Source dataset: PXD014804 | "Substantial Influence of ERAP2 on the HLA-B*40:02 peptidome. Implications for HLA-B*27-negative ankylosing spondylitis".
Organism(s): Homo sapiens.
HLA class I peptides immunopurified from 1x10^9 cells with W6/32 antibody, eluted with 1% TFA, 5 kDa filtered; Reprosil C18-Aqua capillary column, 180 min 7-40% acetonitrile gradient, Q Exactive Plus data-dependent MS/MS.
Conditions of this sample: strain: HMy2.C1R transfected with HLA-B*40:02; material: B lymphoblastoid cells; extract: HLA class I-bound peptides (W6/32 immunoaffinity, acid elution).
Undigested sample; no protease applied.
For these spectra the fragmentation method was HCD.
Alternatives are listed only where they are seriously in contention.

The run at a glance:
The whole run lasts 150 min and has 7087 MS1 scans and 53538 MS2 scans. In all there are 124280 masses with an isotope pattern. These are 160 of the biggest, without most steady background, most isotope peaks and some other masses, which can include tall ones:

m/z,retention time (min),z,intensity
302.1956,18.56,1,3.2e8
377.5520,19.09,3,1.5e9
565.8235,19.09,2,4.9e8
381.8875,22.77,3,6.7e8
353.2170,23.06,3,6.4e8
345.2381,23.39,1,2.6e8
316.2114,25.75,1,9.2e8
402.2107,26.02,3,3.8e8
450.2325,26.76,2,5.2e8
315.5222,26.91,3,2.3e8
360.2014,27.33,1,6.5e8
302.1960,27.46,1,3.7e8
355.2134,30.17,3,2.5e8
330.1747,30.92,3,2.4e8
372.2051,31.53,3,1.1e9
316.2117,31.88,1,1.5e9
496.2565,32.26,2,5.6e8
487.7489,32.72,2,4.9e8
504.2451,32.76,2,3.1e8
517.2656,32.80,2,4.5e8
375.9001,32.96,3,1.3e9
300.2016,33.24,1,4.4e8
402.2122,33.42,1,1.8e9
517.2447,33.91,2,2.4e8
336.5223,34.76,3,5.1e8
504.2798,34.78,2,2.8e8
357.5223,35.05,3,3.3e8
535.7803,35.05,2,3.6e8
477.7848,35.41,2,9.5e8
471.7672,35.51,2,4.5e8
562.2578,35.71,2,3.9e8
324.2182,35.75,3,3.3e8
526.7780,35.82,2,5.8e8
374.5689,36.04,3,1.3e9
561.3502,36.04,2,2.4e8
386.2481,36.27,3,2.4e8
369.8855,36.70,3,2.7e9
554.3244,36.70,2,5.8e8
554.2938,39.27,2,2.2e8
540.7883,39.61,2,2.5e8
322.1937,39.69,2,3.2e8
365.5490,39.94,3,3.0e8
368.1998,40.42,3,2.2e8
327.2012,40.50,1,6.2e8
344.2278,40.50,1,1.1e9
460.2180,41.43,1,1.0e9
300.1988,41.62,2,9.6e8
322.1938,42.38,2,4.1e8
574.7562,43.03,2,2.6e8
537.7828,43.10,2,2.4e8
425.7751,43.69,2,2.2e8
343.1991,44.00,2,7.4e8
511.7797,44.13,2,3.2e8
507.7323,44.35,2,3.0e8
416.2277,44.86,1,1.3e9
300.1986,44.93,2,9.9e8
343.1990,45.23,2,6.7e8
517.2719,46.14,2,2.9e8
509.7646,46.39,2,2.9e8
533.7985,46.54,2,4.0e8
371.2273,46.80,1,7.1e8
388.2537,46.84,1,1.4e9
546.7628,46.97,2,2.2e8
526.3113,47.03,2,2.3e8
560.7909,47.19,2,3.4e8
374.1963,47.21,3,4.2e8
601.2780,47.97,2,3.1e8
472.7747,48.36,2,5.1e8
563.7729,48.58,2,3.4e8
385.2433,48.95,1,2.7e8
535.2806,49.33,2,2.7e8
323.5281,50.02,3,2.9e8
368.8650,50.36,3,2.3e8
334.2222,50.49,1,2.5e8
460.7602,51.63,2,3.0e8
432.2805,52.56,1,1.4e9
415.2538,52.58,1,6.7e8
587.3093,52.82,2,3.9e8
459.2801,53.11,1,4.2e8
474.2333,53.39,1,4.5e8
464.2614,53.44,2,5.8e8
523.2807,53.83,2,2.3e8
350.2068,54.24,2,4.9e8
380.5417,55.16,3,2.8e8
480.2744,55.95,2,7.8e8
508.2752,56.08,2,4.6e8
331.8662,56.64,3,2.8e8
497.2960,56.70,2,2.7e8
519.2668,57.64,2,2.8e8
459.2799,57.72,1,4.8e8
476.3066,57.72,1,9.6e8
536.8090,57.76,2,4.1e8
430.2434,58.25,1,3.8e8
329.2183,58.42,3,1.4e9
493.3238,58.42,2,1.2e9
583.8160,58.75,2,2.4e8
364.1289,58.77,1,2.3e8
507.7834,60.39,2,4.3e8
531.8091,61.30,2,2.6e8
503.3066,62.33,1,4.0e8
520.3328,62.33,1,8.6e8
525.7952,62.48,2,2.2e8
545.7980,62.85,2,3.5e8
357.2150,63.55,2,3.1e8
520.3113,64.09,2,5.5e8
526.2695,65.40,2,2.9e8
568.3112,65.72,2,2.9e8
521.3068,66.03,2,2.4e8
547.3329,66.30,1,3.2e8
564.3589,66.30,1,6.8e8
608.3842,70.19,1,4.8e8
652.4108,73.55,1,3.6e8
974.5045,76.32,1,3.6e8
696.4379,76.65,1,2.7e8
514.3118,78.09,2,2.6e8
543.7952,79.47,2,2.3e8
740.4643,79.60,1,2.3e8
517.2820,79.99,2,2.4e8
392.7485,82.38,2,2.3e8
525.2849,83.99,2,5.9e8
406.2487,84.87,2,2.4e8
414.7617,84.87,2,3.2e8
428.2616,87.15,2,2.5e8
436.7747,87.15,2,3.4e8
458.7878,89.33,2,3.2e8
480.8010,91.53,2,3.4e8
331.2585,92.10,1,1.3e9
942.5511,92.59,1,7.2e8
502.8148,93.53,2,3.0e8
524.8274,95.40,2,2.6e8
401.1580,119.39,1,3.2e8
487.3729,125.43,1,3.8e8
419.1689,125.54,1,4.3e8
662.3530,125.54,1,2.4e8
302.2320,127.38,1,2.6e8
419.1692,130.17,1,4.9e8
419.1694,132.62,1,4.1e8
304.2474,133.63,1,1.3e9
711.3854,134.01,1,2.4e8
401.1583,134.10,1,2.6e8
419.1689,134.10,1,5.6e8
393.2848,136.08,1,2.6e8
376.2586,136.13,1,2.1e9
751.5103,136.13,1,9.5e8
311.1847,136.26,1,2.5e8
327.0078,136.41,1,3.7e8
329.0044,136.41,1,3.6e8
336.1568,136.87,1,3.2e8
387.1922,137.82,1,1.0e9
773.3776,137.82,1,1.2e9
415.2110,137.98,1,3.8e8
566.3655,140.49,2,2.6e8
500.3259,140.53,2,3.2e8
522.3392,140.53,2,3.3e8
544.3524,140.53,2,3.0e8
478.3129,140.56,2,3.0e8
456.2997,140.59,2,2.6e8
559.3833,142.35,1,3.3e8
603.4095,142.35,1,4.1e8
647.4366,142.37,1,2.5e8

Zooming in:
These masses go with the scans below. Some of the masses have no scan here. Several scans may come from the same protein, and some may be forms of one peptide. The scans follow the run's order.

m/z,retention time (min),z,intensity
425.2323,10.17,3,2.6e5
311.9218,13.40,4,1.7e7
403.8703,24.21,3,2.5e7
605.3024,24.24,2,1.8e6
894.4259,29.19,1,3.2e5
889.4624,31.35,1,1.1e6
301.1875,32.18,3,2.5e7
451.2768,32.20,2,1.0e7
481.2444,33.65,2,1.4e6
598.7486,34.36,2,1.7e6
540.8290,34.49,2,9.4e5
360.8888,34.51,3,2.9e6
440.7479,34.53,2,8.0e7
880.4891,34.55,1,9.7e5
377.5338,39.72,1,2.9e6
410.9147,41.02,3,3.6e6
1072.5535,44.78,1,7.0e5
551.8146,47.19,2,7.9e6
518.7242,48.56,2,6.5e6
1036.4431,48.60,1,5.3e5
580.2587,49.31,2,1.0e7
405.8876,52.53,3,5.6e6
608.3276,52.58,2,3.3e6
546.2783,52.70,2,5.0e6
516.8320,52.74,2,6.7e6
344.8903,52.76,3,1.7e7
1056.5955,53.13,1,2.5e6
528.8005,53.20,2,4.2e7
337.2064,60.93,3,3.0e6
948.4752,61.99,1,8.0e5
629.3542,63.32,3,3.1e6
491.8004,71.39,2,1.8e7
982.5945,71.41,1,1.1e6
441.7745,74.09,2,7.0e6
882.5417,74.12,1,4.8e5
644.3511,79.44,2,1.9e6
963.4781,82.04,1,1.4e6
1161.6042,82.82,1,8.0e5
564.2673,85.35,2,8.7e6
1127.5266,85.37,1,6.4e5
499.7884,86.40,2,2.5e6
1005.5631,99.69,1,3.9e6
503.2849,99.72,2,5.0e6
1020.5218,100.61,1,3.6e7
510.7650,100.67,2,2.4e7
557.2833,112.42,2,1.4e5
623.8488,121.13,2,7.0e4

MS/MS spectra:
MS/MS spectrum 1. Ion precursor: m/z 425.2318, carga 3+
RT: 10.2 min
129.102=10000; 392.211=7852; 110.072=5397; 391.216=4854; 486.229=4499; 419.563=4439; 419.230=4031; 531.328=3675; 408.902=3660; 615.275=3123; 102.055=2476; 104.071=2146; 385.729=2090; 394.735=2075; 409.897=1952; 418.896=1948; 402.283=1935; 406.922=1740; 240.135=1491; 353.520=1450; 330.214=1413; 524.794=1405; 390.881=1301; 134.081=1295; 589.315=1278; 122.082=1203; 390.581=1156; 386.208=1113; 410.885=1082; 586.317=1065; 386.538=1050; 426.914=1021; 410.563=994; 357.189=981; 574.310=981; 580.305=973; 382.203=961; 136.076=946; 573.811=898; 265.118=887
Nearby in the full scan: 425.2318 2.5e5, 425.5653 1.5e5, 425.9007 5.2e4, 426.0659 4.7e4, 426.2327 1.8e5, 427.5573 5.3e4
Best match: REAEEKEKRV [0.99]
What each peak is:
* 102.055 = Imm-E
* 330.214 = y5(2+)
* 357.189 = b3
* 385.729 = y6-H2O(2+)
* 394.735 = y6(2+)
* 402.283 = y3
* 419.230 = parent-H2O(3+)
* 419.563 = parent-NH3(3+)
* 486.229 = b4
* 531.328 = y4
* 615.275 = b5

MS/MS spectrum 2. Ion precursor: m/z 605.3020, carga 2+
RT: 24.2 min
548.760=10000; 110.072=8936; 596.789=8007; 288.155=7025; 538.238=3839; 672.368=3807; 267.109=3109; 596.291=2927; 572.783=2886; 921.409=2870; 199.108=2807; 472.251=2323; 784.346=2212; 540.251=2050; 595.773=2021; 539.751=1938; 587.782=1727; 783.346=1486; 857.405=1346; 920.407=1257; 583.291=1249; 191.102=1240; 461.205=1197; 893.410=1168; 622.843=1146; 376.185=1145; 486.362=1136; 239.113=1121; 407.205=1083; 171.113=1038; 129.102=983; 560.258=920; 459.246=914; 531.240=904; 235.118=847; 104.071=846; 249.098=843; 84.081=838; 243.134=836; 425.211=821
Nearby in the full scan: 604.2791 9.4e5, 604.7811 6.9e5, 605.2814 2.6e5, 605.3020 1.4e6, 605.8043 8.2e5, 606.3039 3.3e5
Best match: HERDGRPTEL [0.90]
What each peak is:
* 110.072 = Imm-H
* 171.113 = int(PT-CO)
* 199.108 = int(PT)
* 239.113 = a2
* 243.134 = y2-H2O
* 249.098 = b2-H2O
* 267.109 = b2
* 376.185 = b6(2+)
* 459.246 = y4
* 472.251 = y8(2+)
* 531.240 = b9-NH3(2+)
* 538.238 = b4
* 539.751 = b9(2+)
* 540.251 = b9(2+)+i
* 596.291 = parent-H2O(2+)
* 596.789 = parent-NH3(2+)
* 672.368 = y6

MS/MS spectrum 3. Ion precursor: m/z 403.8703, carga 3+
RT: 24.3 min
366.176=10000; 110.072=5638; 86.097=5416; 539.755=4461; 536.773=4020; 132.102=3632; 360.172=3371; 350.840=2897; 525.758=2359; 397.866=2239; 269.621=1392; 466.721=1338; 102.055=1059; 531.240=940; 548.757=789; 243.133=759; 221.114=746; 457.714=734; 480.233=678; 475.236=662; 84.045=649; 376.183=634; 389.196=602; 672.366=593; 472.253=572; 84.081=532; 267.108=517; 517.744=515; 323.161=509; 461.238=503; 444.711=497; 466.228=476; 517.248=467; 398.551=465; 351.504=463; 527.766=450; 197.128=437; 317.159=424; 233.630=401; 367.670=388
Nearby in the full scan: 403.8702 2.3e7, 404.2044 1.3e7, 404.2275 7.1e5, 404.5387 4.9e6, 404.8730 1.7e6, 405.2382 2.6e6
The same neutral mass as scan 2, at another charge and at about the same time. The peaks in common include that scan's b2, b6(2+), b9(2+), y6 and y8(2+).
Best match: HERDGRPTEL [0.99]
What each peak is:
* 84.045 = Imm-E-H2O
* 86.097 = Imm-L/I
* 102.055 = Imm-E
* 110.072 = Imm-H
* 132.102 = y1
* 243.133 = y2-H2O
* 267.108 = b2
* 269.621 = b4(2+)
* 367.670 = b6-NH3(2+)
* 376.183 = b6(2+)
* 397.866 = parent-H2O(3+)
* 466.228 = b8-H2O(2+)
* 466.721 = b8-NH3(2+)
* 472.253 = y8(2+)
* 475.236 = b8(2+)
* 527.766 = y9-H2O(2+)
* 531.240 = b9-NH3(2+)
* 536.773 = y9(2+)
* 539.755 = b9(2+)
* 672.366 = y6

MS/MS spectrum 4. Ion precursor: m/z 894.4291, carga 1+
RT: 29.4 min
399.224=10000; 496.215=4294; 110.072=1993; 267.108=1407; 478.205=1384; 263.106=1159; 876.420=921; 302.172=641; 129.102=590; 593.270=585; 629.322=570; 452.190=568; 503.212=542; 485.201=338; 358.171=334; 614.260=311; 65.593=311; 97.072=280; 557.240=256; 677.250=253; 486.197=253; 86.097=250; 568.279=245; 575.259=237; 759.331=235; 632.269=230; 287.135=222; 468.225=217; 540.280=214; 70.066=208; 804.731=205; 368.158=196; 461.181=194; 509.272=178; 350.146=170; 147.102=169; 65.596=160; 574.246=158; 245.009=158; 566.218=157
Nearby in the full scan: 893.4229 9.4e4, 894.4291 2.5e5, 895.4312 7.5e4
Best match: HETQPPSV [0.98]
What each peak is:
* 70.066 = Imm-P
* 110.072 = Imm-H
* 267.108 = b2
* 302.172 = y3
* 368.158 = b3
* 399.224 = y4
* 478.205 = b4-H2O
* 496.215 = b4
* 509.272 = y5-H2O
* 575.259 = b5-H2O
* 593.270 = b5
* 876.420 = parent-H2O

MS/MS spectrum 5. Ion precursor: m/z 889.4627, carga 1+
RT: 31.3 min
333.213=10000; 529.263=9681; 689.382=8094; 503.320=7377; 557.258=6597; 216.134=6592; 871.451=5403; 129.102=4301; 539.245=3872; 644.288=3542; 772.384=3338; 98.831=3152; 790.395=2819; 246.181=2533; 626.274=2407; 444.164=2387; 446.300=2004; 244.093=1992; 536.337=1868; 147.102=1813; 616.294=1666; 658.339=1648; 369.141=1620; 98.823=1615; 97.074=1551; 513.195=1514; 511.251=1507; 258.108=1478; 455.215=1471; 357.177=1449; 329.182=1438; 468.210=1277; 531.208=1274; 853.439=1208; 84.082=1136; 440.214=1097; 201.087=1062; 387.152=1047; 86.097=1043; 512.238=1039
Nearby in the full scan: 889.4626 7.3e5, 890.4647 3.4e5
Best match: AEGEGISKV [0.99]
What each peak is:
* 84.082 = Imm-K-NH3
* 86.097 = Imm-L/I
* 201.087 = b2
* 216.134 = int(SK)
* 244.093 = int(GEG)
* 246.181 = y2
* 258.108 = b3
* 333.213 = y3
* 357.177 = int(GEGI)
* 369.141 = b4-H2O
* 387.152 = b4
* 446.300 = y4
* 503.320 = y5
* 529.263 = a6
* 539.245 = b6-H2O
* 557.258 = b6
* 616.294 = a7
* 626.274 = b7-H2O
* 644.288 = b7
* 689.382 = y7
* 772.384 = b8
* 871.451 = parent-H2O

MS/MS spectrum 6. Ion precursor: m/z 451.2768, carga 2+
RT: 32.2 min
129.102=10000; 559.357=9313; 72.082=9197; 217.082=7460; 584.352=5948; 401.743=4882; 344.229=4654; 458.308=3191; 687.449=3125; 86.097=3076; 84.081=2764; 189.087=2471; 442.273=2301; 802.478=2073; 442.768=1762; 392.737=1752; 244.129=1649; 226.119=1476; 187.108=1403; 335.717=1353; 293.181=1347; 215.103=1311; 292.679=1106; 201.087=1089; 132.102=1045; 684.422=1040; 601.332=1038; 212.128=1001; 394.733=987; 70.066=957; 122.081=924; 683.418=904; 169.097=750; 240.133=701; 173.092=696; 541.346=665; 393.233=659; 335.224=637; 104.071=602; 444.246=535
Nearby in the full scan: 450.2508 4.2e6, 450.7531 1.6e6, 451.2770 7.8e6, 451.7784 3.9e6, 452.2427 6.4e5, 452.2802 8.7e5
Best match: VDKTGRIL [0.90]
What each peak is:
* 72.082 = Imm-V
* 84.081 = Imm-K-NH3
* 86.097 = Imm-L/I
* 132.102 = y1
* 187.108 = a2
* 215.103 = b2
* 244.129 = int(DK)
* 335.224 = y6-H2O(2+)
* 335.717 = y6-NH3(2+)
* 344.229 = y6(2+)
* 392.737 = y7-H2O(2+)
* 393.233 = y7-NH3(2+)
* 401.743 = y7(2+)
* 442.273 = parent-H2O(2+)
* 442.768 = parent-NH3(2+)
* 444.246 = b4
* 458.308 = y4
* 541.346 = y5-H2O
* 559.357 = y5
* 687.449 = y6
* 802.478 = y7

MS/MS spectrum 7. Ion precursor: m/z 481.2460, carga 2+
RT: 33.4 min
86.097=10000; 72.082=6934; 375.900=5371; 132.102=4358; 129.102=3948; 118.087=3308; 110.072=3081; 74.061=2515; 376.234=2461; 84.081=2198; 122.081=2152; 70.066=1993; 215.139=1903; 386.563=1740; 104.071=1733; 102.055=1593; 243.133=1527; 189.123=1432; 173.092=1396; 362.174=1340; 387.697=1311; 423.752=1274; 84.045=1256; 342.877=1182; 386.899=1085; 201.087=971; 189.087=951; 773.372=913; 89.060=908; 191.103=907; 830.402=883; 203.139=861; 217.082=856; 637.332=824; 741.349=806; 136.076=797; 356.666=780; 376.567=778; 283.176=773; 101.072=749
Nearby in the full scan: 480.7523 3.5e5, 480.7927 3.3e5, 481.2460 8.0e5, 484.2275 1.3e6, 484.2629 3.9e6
Best match: SEKAVEEAV [0.80] or DTEKGLEAV [0.10]
The fragments do not clearly separate these candidates.
What each peak is (first sequence):
* 72.082 = Imm-V
* 84.045 = Imm-E-H2O
* 84.081 = Imm-K-NH3
* 102.055 = Imm-E
* 118.087 = y1
* 189.087 = a2
* 189.123 = y2
* 217.082 = b2
* 773.372 = b7

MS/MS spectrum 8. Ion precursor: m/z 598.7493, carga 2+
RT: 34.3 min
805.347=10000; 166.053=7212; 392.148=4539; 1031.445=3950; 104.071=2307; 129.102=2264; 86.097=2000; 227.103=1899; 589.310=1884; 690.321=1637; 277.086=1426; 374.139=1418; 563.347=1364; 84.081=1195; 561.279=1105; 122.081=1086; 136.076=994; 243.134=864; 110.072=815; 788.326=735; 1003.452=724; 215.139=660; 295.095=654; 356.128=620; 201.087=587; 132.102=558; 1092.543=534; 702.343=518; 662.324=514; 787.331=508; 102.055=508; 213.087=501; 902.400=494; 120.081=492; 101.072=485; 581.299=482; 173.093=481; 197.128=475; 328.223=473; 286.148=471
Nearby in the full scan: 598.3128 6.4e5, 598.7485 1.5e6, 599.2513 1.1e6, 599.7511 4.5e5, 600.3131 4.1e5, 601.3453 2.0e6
Best match: REFQEDPEM(ox) [0.99]
What each peak is:
* 101.072 = Imm-Q
* 102.055 = Imm-E
* 120.081 = Imm-F
* 166.053 = y1
* 213.087 = int(DP)
* 227.103 = int(PE)
* 277.086 = y2-H2O
* 286.148 = b2
* 295.095 = y2
* 374.139 = y3-H2O
* 392.148 = y3
* 561.279 = b4
* 662.324 = a5
* 690.321 = b5
* 787.331 = b6-H2O
* 788.326 = b6-NH3
* 805.347 = b6
* 902.400 = b7
* 1003.452 = a8
* 1031.445 = b8

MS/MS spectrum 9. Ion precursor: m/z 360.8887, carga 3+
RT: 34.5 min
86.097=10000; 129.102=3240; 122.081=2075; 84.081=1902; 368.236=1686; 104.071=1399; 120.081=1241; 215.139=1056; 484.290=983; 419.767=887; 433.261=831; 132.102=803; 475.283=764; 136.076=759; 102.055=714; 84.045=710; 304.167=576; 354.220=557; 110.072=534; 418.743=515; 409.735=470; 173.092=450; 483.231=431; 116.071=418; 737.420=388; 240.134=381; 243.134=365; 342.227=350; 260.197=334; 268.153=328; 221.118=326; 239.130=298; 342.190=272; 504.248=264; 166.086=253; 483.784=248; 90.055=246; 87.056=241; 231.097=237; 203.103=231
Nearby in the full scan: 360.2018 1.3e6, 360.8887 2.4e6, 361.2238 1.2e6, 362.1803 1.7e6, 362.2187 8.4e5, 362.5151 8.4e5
Best match: LEATLRHKL [0.95]
What each peak is:
* 84.045 = Imm-E-H2O
* 84.081 = Imm-K-NH3
* 86.097 = Imm-L/I
* 102.055 = Imm-E
* 110.072 = Imm-H
* 132.102 = y1
* 173.092 = int(AT)
* 215.139 = a2
* 243.134 = b2
* 260.197 = y2
* 419.767 = y7(2+)
* 475.283 = b8(2+)
* 484.290 = y8(2+)

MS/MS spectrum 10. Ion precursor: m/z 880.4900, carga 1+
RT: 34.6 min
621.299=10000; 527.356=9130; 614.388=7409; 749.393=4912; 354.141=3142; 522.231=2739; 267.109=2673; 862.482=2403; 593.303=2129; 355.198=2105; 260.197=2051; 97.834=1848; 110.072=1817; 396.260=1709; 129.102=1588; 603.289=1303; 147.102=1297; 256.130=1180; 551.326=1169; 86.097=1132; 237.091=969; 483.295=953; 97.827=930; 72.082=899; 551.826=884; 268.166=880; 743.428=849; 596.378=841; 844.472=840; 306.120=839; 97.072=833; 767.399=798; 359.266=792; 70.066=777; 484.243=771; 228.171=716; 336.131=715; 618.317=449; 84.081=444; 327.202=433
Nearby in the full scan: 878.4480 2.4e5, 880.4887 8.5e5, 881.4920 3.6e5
Best match: HESPAVKL [0.99]
What each peak is:
* 70.066 = Imm-P
* 72.082 = Imm-V
* 84.081 = Imm-K-NH3
* 86.097 = Imm-L/I
* 110.072 = Imm-H
* 228.171 = int(VK)
* 256.130 = int(SPA)
* 260.197 = y2
* 267.109 = b2
* 268.166 = int(PAV)
* 354.141 = b3
* 355.198 = int(SPAV)
* 359.266 = y3
* 396.260 = int(PAVK)
* 522.231 = b5
* 527.356 = y5
* 593.303 = a6
* 596.378 = y6-H2O
* 603.289 = b6-H2O
* 614.388 = y6
* 621.299 = b6
* 743.428 = y7
* 749.393 = b7
* 862.482 = parent-H2O

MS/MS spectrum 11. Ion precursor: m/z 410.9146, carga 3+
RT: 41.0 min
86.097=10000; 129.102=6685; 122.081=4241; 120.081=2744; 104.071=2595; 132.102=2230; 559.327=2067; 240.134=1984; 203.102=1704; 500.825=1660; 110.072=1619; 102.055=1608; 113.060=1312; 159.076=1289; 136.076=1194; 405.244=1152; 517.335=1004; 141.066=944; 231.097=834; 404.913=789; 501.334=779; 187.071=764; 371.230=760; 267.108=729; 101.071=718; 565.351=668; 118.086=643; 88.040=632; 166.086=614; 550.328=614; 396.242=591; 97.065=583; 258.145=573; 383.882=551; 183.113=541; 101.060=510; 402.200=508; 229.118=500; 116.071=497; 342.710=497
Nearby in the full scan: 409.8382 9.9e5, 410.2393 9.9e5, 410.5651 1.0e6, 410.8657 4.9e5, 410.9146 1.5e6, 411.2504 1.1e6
Best match: TEKELLKEKI [0.90]
What each peak is:
* 86.097 = Imm-L/I
* 102.055 = Imm-E
* 132.102 = y1
* 203.102 = a2
* 231.097 = b2
* 371.230 = y3-H2O
* 404.913 = parent-H2O(3+)
* 405.244 = parent-NH3(3+)
* 500.825 = y8(2+)
* 517.335 = y4
* 550.328 = b9(2+)
* 565.351 = y9(2+)

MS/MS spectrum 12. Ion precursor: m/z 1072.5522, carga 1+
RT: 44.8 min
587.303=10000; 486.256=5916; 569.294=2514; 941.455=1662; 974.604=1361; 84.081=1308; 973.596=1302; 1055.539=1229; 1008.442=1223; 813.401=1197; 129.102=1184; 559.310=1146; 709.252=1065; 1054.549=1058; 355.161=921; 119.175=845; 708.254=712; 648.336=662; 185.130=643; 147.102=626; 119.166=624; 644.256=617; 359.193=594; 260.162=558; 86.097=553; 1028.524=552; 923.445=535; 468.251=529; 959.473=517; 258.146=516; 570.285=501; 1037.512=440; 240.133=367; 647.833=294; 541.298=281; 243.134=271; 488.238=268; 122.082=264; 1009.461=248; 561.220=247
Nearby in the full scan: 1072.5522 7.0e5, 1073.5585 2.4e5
Best match: KEEVTPEQL [0.99]
What each peak is:
* 84.081 = Imm-K-NH3
* 86.097 = Imm-L/I
* 258.146 = b2
* 260.162 = y2
* 355.161 = int(PEQ)
* 359.193 = a3
* 468.251 = b4-H2O
* 486.256 = b4
* 559.310 = a5
* 569.294 = b5-H2O
* 570.285 = b5-NH3
* 587.303 = b5
* 813.401 = b7
* 923.445 = b8-H2O
* 941.455 = b8
* 1054.549 = parent-H2O
* 1055.539 = parent-NH3

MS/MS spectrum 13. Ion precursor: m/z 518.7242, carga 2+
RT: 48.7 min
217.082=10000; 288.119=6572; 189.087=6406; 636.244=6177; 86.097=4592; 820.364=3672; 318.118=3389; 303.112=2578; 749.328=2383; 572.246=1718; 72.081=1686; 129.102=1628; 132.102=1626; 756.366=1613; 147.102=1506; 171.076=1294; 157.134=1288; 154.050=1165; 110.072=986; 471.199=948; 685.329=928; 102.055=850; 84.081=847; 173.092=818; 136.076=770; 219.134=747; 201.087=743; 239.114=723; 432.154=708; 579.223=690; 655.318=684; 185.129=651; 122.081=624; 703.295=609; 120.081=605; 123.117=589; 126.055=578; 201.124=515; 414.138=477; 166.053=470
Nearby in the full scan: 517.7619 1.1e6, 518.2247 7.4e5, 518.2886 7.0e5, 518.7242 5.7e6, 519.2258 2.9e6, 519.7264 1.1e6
Best match: SEALGFEHM(ox) [0.99]
What each peak is:
* 86.097 = Imm-L/I
* 102.055 = Imm-E
* 110.072 = Imm-H
* 120.081 = Imm-F
* 157.134 = int(AL-CO)
* 166.053 = y1
* 173.092 = int(EA-CO)
* 185.129 = int(AL)
* 189.087 = a2
* 201.087 = int(EA)
* 217.082 = b2
* 239.114 = y2-CH4SO
* 288.119 = b3
* 303.112 = y2
* 432.154 = y3
* 471.199 = int(GFEH)
* 572.246 = y5-CH4SO
* 579.223 = y4
* 636.244 = y5
* 685.329 = y6-CH4SO
* 749.328 = y6
* 756.366 = y7-CH4SO
* 820.364 = y7

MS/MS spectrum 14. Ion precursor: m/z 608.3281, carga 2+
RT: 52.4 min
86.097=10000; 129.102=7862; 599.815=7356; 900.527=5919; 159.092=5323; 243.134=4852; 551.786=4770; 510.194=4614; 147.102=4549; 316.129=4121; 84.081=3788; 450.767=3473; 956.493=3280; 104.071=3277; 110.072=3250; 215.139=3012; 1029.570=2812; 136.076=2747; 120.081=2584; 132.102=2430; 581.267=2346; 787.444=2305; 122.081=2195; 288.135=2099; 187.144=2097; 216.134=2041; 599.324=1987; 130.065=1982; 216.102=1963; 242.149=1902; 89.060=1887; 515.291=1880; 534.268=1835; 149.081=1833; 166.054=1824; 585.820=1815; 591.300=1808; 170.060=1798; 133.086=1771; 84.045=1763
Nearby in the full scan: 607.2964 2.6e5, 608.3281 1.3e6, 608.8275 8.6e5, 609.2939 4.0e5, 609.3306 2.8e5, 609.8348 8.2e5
Best match: WELQRKDQL [0.99]
What each peak is:
* 84.045 = Imm-E-H2O
* 84.081 = Imm-K-NH3
* 86.097 = Imm-L/I
* 132.102 = y1
* 159.092 = Imm-W
* 242.149 = y2-H2O
* 243.134 = y2-NH3
* 288.135 = a2
* 316.129 = b2
* 450.767 = y7(2+)
* 515.291 = y8(2+)
* 534.268 = b8-NH3(2+)
* 599.324 = parent-H2O(2+)
* 599.815 = parent-NH3(2+)
* 787.444 = y6
* 900.527 = y7
* 956.493 = b7
* 1029.570 = y8

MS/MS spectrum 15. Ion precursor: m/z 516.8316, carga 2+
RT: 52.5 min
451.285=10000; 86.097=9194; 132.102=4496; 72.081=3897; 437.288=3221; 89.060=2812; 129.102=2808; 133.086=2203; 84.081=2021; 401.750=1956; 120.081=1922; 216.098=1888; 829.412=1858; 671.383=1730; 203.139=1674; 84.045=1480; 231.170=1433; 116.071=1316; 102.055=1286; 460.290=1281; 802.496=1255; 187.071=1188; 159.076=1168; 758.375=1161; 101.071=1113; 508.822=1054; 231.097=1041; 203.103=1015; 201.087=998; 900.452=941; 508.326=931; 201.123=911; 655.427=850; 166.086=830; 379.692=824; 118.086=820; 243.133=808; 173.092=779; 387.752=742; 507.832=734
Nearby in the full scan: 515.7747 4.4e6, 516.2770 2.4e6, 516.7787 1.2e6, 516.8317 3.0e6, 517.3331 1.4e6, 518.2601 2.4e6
Best match: REKKLFVI [0.85]
What each peak is:
* 72.081 = Imm-V
* 84.045 = Imm-E-H2O
* 84.081 = Imm-K-NH3
* 86.097 = Imm-L/I
* 102.055 = Imm-E
* 120.081 = Imm-F
* 132.102 = y1
* 231.170 = y2
* 401.750 = b6(2+)
* 451.285 = b7(2+)
* 507.832 = parent-H2O(2+)
* 655.427 = b5
* 802.496 = b6

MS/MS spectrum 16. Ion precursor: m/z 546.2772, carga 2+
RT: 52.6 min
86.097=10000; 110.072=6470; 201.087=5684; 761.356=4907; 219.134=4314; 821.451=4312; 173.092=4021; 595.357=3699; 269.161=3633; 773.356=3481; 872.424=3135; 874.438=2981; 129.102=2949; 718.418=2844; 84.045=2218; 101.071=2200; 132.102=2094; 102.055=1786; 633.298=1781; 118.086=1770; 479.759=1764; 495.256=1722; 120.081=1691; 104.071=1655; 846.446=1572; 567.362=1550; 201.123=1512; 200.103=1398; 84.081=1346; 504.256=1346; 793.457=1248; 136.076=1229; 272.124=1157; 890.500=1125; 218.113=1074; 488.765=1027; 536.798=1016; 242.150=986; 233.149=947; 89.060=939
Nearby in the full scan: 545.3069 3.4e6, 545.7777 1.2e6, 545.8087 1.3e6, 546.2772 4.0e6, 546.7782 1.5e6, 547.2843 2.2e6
Best match: REAFEQLQA [0.90]
What each peak is:
* 84.045 = Imm-E-H2O
* 86.097 = Imm-L/I
* 101.071 = Imm-Q
* 102.055 = Imm-E
* 120.081 = Imm-F
* 200.103 = y2-H2O
* 201.087 = y2-NH3
* 218.113 = y2
* 504.256 = b4
* 633.298 = b5
* 761.356 = b6
* 846.446 = a7
* 874.438 = b7

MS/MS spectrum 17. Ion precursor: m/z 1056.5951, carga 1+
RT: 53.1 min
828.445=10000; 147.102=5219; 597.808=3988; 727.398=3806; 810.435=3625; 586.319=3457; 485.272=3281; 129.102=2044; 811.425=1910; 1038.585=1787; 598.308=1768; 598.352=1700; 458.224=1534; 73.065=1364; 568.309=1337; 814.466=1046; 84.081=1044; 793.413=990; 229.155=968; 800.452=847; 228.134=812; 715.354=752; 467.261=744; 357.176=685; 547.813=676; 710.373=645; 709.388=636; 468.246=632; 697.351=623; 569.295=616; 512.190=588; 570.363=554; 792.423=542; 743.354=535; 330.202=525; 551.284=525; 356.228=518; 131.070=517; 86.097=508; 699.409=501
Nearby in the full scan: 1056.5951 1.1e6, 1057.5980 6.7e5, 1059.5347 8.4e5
Best match: IEKNLETPL [0.99]
What each peak is:
* 84.081 = Imm-K-NH3
* 86.097 = Imm-L/I
* 228.134 = int(NL)
* 229.155 = y2
* 330.202 = y3
* 356.228 = int(KNL)
* 357.176 = int(NLE)
* 458.224 = int(NLET)
* 467.261 = b4-H2O
* 468.246 = b4-NH3
* 485.272 = b4
* 570.363 = a5
* 598.352 = b5
* 709.388 = b6-H2O
* 710.373 = b6-NH3
* 727.398 = b6
* 800.452 = a7
* 810.435 = b7-H2O
* 811.425 = b7-NH3
* 814.466 = y7
* 828.445 = b7
* 1038.585 = parent-H2O

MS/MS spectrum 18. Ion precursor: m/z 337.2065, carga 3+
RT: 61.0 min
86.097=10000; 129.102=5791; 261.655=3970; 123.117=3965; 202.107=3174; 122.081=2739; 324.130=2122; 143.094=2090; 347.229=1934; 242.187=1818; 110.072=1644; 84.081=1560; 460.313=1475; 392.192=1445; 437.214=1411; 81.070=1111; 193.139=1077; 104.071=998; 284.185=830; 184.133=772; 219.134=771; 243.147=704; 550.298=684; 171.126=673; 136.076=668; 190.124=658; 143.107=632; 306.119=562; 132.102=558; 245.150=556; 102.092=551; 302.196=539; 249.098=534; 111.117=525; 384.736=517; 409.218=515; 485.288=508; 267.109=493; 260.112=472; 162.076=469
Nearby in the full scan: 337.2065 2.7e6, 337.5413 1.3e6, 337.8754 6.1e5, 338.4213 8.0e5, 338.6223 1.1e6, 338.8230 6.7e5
Best match: GEHLLLKSL [0.99]
What each peak is:
* 84.081 = Imm-K-NH3
* 86.097 = Imm-L/I
* 110.072 = Imm-H
* 132.102 = y1
* 219.134 = y2
* 306.119 = b3-H2O
* 324.130 = b3
* 347.229 = y3
* 409.218 = a4
* 437.214 = b4
* 460.313 = y4
* 550.298 = b5

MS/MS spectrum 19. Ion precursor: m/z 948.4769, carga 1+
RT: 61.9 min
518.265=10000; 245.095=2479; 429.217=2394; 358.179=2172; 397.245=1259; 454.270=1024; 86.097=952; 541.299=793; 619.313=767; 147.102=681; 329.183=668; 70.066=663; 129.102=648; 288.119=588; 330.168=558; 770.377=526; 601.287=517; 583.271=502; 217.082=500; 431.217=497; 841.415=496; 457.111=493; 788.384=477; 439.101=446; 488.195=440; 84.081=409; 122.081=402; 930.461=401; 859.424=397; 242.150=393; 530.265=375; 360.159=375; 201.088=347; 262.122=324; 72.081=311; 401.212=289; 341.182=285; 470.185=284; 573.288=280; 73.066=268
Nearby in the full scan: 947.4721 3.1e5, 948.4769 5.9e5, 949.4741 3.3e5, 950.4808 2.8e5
Best match: SELTPM(ox)LAA [0.90]
What each peak is:
* 70.066 = Imm-P
* 86.097 = Imm-L/I
* 217.082 = b2
* 245.095 = int(PM(ox))
* 330.168 = b3
* 358.179 = int(PM(ox)L)
* 429.217 = int(PM(ox)LA)
* 431.217 = b4
* 454.270 = y5-CH4SO
* 518.265 = y5
* 619.313 = y6
* 770.377 = b7-H2O
* 788.384 = b7
* 841.415 = b8-H2O
* 859.424 = b8
* 930.461 = parent-H2O

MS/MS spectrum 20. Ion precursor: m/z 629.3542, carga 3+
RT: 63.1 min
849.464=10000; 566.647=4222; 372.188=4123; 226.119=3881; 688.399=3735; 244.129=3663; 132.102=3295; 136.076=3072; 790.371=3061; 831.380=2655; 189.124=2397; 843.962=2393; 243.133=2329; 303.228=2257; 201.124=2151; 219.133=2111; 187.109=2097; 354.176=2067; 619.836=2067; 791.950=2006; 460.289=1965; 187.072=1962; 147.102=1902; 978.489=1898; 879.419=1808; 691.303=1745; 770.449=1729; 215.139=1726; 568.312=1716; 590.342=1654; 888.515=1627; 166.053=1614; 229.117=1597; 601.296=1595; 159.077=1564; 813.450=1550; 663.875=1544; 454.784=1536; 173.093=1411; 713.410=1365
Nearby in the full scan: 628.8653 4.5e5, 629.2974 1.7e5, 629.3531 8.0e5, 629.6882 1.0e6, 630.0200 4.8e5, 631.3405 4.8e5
Best match: DKQPVKVLVGKNFEDVA [0.90]
What each peak is:
* 189.124 = y2
* 226.119 = b2-H2O
* 244.129 = b2
* 354.176 = b3-H2O
* 372.188 = b3
* 454.784 = b8(2+)
* 568.312 = b5
* 791.950 = b14(2+)
* 813.450 = y15-NH3(2+)
* 849.464 = b15(2+)
* 879.419 = y8
* 978.489 = y9

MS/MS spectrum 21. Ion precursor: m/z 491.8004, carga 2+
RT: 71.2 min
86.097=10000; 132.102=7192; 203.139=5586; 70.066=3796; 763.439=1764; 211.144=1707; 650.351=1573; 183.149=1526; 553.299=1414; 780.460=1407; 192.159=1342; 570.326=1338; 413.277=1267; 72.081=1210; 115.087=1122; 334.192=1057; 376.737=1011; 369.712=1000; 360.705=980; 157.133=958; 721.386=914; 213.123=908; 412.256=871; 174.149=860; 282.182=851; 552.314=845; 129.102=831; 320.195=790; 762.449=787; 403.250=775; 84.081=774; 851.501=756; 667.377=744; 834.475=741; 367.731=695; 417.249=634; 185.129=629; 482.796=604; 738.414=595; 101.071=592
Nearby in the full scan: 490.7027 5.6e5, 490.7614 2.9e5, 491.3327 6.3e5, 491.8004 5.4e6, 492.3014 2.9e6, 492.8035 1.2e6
Best match: QEKAIPLAL [0.99]
What each peak is:
* 70.066 = Imm-P
* 84.081 = Imm-K-NH3
* 86.097 = Imm-L/I
* 101.071 = a1
* 132.102 = y1
* 183.149 = int(IP-CO)
* 185.129 = y2-H2O
* 203.139 = y2
* 211.144 = int(IP)
* 282.182 = int(AIP)
* 334.192 = b6(2+)
* 413.277 = y4
* 417.249 = b8-H2O(2+)
* 482.796 = parent-H2O(2+)
* 552.314 = b5-H2O
* 553.299 = b5-NH3
* 570.326 = b5
* 650.351 = b6-NH3
* 667.377 = b6
* 762.449 = b7-H2O
* 763.439 = b7-NH3
* 780.460 = b7
* 834.475 = b8-NH3
* 851.501 = b8

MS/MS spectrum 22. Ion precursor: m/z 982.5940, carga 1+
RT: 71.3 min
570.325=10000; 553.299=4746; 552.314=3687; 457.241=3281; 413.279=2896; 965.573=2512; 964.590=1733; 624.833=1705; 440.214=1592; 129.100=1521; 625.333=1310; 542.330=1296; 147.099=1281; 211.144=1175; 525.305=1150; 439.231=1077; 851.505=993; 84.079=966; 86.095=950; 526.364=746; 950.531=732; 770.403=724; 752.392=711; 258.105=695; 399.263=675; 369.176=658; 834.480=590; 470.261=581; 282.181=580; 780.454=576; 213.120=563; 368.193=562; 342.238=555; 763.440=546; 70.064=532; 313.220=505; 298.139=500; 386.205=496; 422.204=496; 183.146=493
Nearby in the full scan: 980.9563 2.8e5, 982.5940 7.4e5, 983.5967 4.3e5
The same neutral mass as scan 21, at another charge and at about the same time. Recurring here: that scan's b5, b7, b8 and y4.
Best match: QEKAIPLAL [0.99]
What each peak is:
* 70.064 = Imm-P
* 86.095 = Imm-L/I
* 211.144 = int(IP)
* 258.105 = b2
* 282.181 = int(AIP)
* 386.205 = b3
* 413.279 = y4
* 439.231 = b4-H2O
* 440.214 = b4-NH3
* 457.241 = b4
* 526.364 = y5
* 542.330 = a5
* 552.314 = b5-H2O
* 553.299 = b5-NH3
* 570.325 = b5
* 763.440 = b7-NH3
* 780.454 = b7
* 834.480 = b8-NH3
* 851.505 = b8
* 964.590 = parent-H2O
* 965.573 = parent-NH3

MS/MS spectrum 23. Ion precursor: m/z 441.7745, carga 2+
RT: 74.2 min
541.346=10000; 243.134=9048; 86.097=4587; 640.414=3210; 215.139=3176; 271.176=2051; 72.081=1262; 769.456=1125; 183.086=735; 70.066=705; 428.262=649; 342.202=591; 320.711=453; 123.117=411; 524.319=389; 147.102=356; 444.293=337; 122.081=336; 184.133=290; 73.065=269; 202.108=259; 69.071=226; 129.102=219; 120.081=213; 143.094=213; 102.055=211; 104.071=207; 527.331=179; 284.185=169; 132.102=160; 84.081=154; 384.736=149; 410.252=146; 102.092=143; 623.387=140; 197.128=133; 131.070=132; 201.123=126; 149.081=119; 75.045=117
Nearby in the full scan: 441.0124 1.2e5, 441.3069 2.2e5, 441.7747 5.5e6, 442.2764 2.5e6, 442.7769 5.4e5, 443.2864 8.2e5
Best match: IEVPGVRL [0.99]
What each peak is:
* 70.066 = Imm-P
* 72.081 = Imm-V
* 86.097 = Imm-L/I
* 102.055 = Imm-E
* 132.102 = y1
* 197.128 = int(VP)
* 215.139 = a2
* 243.134 = b2
* 271.176 = y5(2+)
* 320.711 = y6(2+)
* 342.202 = b3
* 410.252 = int(PGVR)
* 444.293 = y4
* 524.319 = y5-NH3
* 541.346 = y5
* 623.387 = y6-NH3
* 640.414 = y6
* 769.456 = y7

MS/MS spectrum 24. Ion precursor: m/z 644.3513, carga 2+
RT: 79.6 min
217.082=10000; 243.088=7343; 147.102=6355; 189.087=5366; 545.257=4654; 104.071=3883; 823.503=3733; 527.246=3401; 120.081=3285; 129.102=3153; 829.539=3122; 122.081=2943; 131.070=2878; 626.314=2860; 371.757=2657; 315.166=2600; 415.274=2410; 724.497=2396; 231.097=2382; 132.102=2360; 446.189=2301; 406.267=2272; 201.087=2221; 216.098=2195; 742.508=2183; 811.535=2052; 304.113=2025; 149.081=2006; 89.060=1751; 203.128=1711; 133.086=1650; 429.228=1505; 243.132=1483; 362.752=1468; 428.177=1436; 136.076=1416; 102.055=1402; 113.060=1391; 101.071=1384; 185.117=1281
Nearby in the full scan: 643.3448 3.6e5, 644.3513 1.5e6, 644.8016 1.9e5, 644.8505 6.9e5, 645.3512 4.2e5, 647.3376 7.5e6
Best match: SEFTPLPREVL [0.30]
What each peak is:
* 102.055 = Imm-E
* 120.081 = Imm-F
* 132.102 = y1
* 189.087 = a2
* 217.082 = b2
* 823.503 = y7

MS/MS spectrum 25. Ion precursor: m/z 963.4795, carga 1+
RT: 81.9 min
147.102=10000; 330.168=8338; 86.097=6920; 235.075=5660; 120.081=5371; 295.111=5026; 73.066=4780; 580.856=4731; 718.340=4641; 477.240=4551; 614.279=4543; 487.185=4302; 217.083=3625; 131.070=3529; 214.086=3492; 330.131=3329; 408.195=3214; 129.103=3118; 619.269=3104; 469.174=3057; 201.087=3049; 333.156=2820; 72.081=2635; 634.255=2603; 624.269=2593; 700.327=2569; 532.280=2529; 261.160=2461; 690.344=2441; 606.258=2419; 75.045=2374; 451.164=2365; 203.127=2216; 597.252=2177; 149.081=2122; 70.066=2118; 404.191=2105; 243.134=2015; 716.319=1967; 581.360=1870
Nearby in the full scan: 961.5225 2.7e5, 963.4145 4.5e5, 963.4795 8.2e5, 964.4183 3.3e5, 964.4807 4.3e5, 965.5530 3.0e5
Best match: AEEVNAFAL [0.80]
What each peak is:
* 72.081 = Imm-V
* 86.097 = Imm-L/I
* 120.081 = Imm-F
* 201.087 = b2
* 330.131 = b3
* 597.252 = b6-NH3
* 614.279 = b6
Further peaks fit a co-eluting peptide: SELFM(ox)SSF, 1+, precursor 963.41. Ions: b2 217.083, b3 330.168, y4 487.185, b5 624.269, y5 634.255

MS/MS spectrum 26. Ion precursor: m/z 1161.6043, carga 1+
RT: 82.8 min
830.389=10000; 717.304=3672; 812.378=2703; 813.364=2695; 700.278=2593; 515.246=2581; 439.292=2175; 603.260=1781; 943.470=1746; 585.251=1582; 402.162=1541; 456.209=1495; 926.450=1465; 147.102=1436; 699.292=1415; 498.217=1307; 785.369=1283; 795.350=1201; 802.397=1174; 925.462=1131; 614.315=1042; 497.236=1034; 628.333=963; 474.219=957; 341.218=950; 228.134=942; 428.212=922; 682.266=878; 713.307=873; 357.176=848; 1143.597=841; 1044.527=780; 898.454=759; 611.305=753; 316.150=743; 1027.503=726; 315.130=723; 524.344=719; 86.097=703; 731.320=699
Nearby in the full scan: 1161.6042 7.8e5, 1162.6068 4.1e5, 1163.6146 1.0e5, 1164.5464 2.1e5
Best match: SEVSAENILTV [0.98]
What each peak is:
* 86.097 = Imm-L/I
* 228.134 = int(NI)
* 315.130 = int(AEN)
* 316.150 = b3
* 341.218 = int(NIL)
* 357.176 = int(ENI)
* 402.162 = int(SAEN)
* 428.212 = int(AENI)
* 456.209 = b5-H2O
* 474.219 = b5
* 585.251 = b6-H2O
* 603.260 = b6
* 699.292 = b7-H2O
* 700.278 = b7-NH3
* 717.304 = b7
* 802.397 = a8
* 812.378 = b8-H2O
* 813.364 = b8-NH3
* 830.389 = b8
* 925.462 = b9-H2O
* 926.450 = b9-NH3
* 943.470 = b9
* 1044.527 = b10
* 1143.597 = parent-H2O

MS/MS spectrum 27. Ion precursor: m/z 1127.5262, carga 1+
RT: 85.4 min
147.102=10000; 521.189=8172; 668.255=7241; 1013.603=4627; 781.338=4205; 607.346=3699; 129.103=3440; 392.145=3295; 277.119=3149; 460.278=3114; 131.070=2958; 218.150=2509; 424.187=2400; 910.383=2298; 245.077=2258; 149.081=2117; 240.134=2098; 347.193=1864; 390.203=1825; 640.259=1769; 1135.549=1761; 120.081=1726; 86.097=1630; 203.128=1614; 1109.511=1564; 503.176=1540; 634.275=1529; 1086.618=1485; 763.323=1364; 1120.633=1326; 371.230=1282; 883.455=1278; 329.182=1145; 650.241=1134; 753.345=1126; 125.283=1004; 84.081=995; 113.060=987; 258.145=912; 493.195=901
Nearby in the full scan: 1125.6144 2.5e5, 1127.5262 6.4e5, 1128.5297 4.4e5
Best match: DEFEFLEKA [0.99]
What each peak is:
* 84.081 = Imm-K-NH3
* 86.097 = Imm-L/I
* 120.081 = Imm-F
* 218.150 = y2
* 240.134 = int(EK-H2O)
* 245.077 = b2
* 258.145 = int(EK)
* 277.119 = int(EF)
* 329.182 = y3-H2O
* 347.193 = y3
* 371.230 = int(LEK)
* 390.203 = int(EFL)
* 392.145 = b3
* 424.187 = int(FEF)
* 460.278 = y4
* 493.195 = a4
* 503.176 = b4-H2O
* 521.189 = b4
* 607.346 = y5
* 640.259 = a5
* 650.241 = b5-H2O
* 668.255 = b5
* 753.345 = a6
* 763.323 = b6-H2O
* 781.338 = b6
* 883.455 = y7
* 910.383 = b7
* 1109.511 = parent-H2O

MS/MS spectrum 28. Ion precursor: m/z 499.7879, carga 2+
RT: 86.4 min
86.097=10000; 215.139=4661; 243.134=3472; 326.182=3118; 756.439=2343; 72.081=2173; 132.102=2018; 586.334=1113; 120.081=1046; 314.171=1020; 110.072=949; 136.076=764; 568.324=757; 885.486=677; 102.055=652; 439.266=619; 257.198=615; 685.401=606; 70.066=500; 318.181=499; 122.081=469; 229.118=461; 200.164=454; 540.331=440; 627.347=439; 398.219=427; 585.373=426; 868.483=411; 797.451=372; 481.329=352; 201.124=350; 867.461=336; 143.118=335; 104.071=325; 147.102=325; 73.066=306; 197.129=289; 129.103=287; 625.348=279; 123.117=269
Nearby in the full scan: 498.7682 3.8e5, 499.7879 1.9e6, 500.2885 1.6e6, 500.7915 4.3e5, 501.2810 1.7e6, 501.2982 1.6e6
Best match: LEAVFIHGL [0.99]
What each peak is:
* 72.081 = Imm-V
* 86.097 = Imm-L/I
* 102.055 = Imm-E
* 110.072 = Imm-H
* 120.081 = Imm-F
* 132.102 = y1
* 215.139 = a2
* 243.134 = b2
* 314.171 = b3
* 318.181 = int(AVF)
* 326.182 = y3
* 398.219 = int(FIH)
* 439.266 = y4
* 586.334 = y5
* 685.401 = y6
* 756.439 = y7
* 885.486 = y8

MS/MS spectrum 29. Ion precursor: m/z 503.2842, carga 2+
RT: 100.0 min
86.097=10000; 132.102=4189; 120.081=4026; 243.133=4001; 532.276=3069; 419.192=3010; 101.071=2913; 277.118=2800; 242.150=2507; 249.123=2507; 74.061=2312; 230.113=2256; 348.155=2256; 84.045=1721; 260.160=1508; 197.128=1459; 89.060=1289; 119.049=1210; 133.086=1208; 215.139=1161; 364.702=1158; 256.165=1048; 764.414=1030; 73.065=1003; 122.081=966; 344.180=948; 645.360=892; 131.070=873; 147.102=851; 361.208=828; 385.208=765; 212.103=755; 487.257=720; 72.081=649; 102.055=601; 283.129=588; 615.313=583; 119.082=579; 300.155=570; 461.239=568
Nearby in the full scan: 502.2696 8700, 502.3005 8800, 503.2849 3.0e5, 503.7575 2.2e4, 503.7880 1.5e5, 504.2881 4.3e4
Best match: FEAAILTQL [0.99]
What each peak is:
* 74.061 = Imm-T
* 84.045 = Imm-E-H2O
* 86.097 = Imm-L/I
* 101.071 = Imm-Q
* 102.055 = Imm-E
* 120.081 = Imm-F
* 132.102 = y1
* 197.128 = int(LT-H2O)
* 212.103 = int(TQ-H2O)
* 215.139 = int(LT)
* 230.113 = int(TQ)
* 242.150 = y2-H2O
* 243.133 = y2-NH3
* 249.123 = a2
* 256.165 = int(AAI)
* 260.160 = y2
* 277.118 = b2
* 344.180 = y3-NH3
* 348.155 = b3
* 361.208 = y3
* 385.208 = int(EAAI)
* 419.192 = b4
* 532.276 = b5
* 645.360 = b6

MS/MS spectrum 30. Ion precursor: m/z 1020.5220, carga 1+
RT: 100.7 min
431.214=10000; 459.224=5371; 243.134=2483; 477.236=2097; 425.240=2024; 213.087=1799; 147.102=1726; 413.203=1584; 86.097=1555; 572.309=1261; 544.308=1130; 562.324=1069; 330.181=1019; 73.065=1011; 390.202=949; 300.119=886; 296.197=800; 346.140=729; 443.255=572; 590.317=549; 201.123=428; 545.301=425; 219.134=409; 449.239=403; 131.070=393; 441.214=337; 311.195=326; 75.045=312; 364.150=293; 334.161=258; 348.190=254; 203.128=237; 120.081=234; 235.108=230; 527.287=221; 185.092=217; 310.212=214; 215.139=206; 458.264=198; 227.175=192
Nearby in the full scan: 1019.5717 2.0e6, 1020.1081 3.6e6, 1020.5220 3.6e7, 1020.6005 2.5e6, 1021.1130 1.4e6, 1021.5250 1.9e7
Best match: IEFSIPDSL [0.99]
What each peak is:
* 86.097 = Imm-L/I
* 120.081 = Imm-F
* 185.092 = int(PD-CO)
* 201.123 = y2-H2O
* 213.087 = int(PD)
* 215.139 = a2
* 219.134 = y2
* 235.108 = int(FS)
* 243.134 = b2
* 300.119 = int(PDS)
* 330.181 = int(FSI-H2O)
* 334.161 = y3
* 346.140 = int(EFS-H2O)
* 348.190 = int(FSI)
* 364.150 = int(EFS)
* 390.202 = b3
* 413.203 = y4-H2O
* 431.214 = y4
* 449.239 = a4
* 459.224 = b4-H2O
* 477.236 = b4
* 562.324 = a5
* 572.309 = b5-H2O
* 590.317 = b5

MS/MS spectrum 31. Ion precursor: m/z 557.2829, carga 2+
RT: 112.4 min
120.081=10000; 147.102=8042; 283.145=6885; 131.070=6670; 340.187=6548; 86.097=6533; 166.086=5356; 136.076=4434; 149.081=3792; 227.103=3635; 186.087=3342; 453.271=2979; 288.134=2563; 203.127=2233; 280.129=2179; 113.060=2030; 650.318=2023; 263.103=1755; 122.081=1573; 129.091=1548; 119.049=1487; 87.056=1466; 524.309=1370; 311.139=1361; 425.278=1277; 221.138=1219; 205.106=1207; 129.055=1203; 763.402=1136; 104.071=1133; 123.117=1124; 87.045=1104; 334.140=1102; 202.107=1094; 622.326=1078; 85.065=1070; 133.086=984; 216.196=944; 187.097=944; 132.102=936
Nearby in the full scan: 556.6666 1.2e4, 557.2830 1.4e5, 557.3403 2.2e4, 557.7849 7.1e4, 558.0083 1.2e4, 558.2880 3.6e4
Best match: YFPELIANF [0.95]
What each peak is:
* 86.097 = Imm-L/I
* 87.056 = Imm-N
* 120.081 = Imm-F
* 136.076 = Imm-Y
* 166.086 = y1
* 263.103 = y2-NH3
* 280.129 = y2
* 283.145 = a2
* 311.139 = b2
* 334.140 = y3-NH3
* 340.187 = int(PEL)
* 453.271 = int(PELI)
* 524.309 = int(PELIA)
* 622.326 = a5
* 650.318 = b5
* 763.402 = b6

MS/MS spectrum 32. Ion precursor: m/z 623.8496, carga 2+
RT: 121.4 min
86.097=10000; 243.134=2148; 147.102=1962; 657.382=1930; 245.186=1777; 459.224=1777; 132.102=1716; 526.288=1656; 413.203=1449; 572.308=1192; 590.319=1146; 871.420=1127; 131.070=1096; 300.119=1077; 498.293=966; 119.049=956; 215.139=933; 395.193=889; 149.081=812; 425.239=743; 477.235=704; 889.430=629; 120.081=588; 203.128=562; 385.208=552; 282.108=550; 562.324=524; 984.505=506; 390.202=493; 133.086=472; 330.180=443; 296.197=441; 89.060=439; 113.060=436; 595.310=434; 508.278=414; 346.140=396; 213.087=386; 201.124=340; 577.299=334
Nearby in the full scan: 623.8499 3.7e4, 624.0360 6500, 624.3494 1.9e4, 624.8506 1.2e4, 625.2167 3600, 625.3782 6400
Against scan 30, this peptide measures about 226.17 Da heavier. Shared peaks include scan 30's b2, b3, b4 and b5. Moved by the same mass: that scan's y4 to 657.382 (y6 here).
Best match: IEFSIPDSLLI [0.99]
What each peak is:
* 86.097 = Imm-L/I
* 120.081 = Imm-F
* 132.102 = y1
* 201.124 = int(SI)
* 213.087 = int(PD)
* 215.139 = a2
* 243.134 = b2
* 245.186 = y2
* 282.108 = int(PDS-H2O)
* 300.119 = int(PDS)
* 390.202 = b3
* 413.203 = int(SIPD)
* 459.224 = b4-H2O
* 477.235 = b4
* 526.288 = int(PDSLL)
* 562.324 = a5
* 572.308 = b5-H2O
* 590.319 = b5
* 657.382 = y6
* 871.420 = b8-H2O
* 889.430 = b8
* 984.505 = b9-H2O

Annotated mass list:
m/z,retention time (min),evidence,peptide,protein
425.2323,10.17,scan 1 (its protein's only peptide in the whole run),REAEEKEKRV,DIAPH3 (rests on one peptide)
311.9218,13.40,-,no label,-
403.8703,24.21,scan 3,HERDGRPTEL,LMAN2L
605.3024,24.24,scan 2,HERDGRPTEL,LMAN2L
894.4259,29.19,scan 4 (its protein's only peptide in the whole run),HETQPPSV,IPO9 (rests on one peptide)
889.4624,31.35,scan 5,AEGEGISKV,DOCK8
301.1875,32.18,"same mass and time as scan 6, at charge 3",VDKTGRIL,WDR3
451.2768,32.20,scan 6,VDKTGRIL,WDR3
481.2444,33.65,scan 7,SEKAVEEAV (uncertain),"CCDC91, if the peptide is right"
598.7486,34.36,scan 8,REFQEDPEM(ox),DOCK8
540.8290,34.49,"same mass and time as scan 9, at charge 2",LEATLRHKL,TRIM25
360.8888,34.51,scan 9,LEATLRHKL,TRIM25
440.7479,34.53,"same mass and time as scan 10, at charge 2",HESPAVKL,CDC7
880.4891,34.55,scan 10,HESPAVKL,CDC7
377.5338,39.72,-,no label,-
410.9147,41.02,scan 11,TEKELLKEKI,CCDC91
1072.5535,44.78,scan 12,KEEVTPEQL,UTP11
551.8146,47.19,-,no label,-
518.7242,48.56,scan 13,SEALGFEHM(ox),DDX56
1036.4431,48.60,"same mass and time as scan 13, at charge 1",SEALGFEHM(ox),DDX56
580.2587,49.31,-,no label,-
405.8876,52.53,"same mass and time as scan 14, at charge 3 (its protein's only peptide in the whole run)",WELQRKDQL,WDR18 (rests on one peptide)
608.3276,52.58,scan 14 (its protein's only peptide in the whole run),WELQRKDQL,WDR18 (rests on one peptide)
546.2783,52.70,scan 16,REAFEQLQA,ZWINT
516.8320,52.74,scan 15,REKKLFVI,UTP11
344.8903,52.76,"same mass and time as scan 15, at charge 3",REKKLFVI,UTP11
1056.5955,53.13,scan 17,IEKNLETPL,AK2
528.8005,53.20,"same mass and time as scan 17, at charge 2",IEKNLETPL,AK2
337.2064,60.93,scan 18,GEHLLLKSL,SLC25A46
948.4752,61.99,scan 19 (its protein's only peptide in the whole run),SELTPM(ox)LAA,TCERG1 (rests on one peptide)
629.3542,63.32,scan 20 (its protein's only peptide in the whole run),DKQPVKVLVGKNFEDVA,P4HB (rests on one peptide)
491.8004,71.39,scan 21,QEKAIPLAL,DDX56
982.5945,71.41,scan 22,QEKAIPLAL,DDX56
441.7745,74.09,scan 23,IEVPGVRL,LMAN2L
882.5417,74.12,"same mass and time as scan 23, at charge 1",IEVPGVRL,LMAN2L
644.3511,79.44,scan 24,SEFTPLPREVL (only a guess),"SLC25A46, if the peptide is right"
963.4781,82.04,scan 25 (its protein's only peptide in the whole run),AEEVNAFAL (uncertain),"CENPT, if the peptide is right (rests on one peptide)"
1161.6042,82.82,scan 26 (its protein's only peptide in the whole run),SEVSAENILTV,WASHC3 (rests on one peptide)
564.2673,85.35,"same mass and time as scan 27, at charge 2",DEFEFLEKA,TRIM25
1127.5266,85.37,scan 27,DEFEFLEKA,TRIM25
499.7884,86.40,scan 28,LEAVFIHGL,PLEKHM1
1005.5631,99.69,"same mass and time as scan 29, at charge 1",FEAAILTQL,EXOSC4
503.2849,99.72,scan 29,FEAAILTQL,EXOSC4
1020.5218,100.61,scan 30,IEFSIPDSL,AK2
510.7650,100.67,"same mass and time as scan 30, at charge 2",IEFSIPDSL,AK2
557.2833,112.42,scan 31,YFPELIANF,SLC25A46
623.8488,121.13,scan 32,IEFSIPDSLLI,AK2

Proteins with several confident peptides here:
- Scans 2, 3 and 23: 2 peptides of VIP36-like protein (LMAN2L, Q9H0V9). These scans cover residues 188-197 and 238-245 of its 348 residues.
- Scans 5 and 8: 2 peptides of Dedicator of cytokinesis protein 8 (DOCK8, Q8NF50). These scans cover residues 1173-1181 and 1614-1622 of its 2099 residues.
- Scans 9 and 27: 2 peptides of E3 ubiquitin/ISG15 ligase TRIM25 (TRIM25, Q14258). These scans cover residues 198-206 and 303-311 of its 630 residues.
- Scans 12 and 15: 2 peptides of Probable U3 small nucleolar RNA-associated protein 11 (UTP11, Q9Y3A2). These scans cover residues 86-94 and 208-215 of its 253 residues.
- Scans 13, 21 and 22: 2 peptides of Probable ATP-dependent RNA helicase DDX56 (DDX56, Q9NY93). These scans cover residues 4-12 and 34-42 of its 547 residues.
- Scans 17, 30 and 32: 3 peptides of Adenylate kinase 2, mitochondrial (AK2, P54819). These scans cover residues 83-91 and 126-136 of its 239 residues.
- Scans 18 and 31: 2 peptides of Mitochondrial outer membrane protein SLC25A46 (SLC25A46, Q96AG3). These scans cover residues 200-208 and 313-321 of its 418 residues. Scan 24 may belong here too.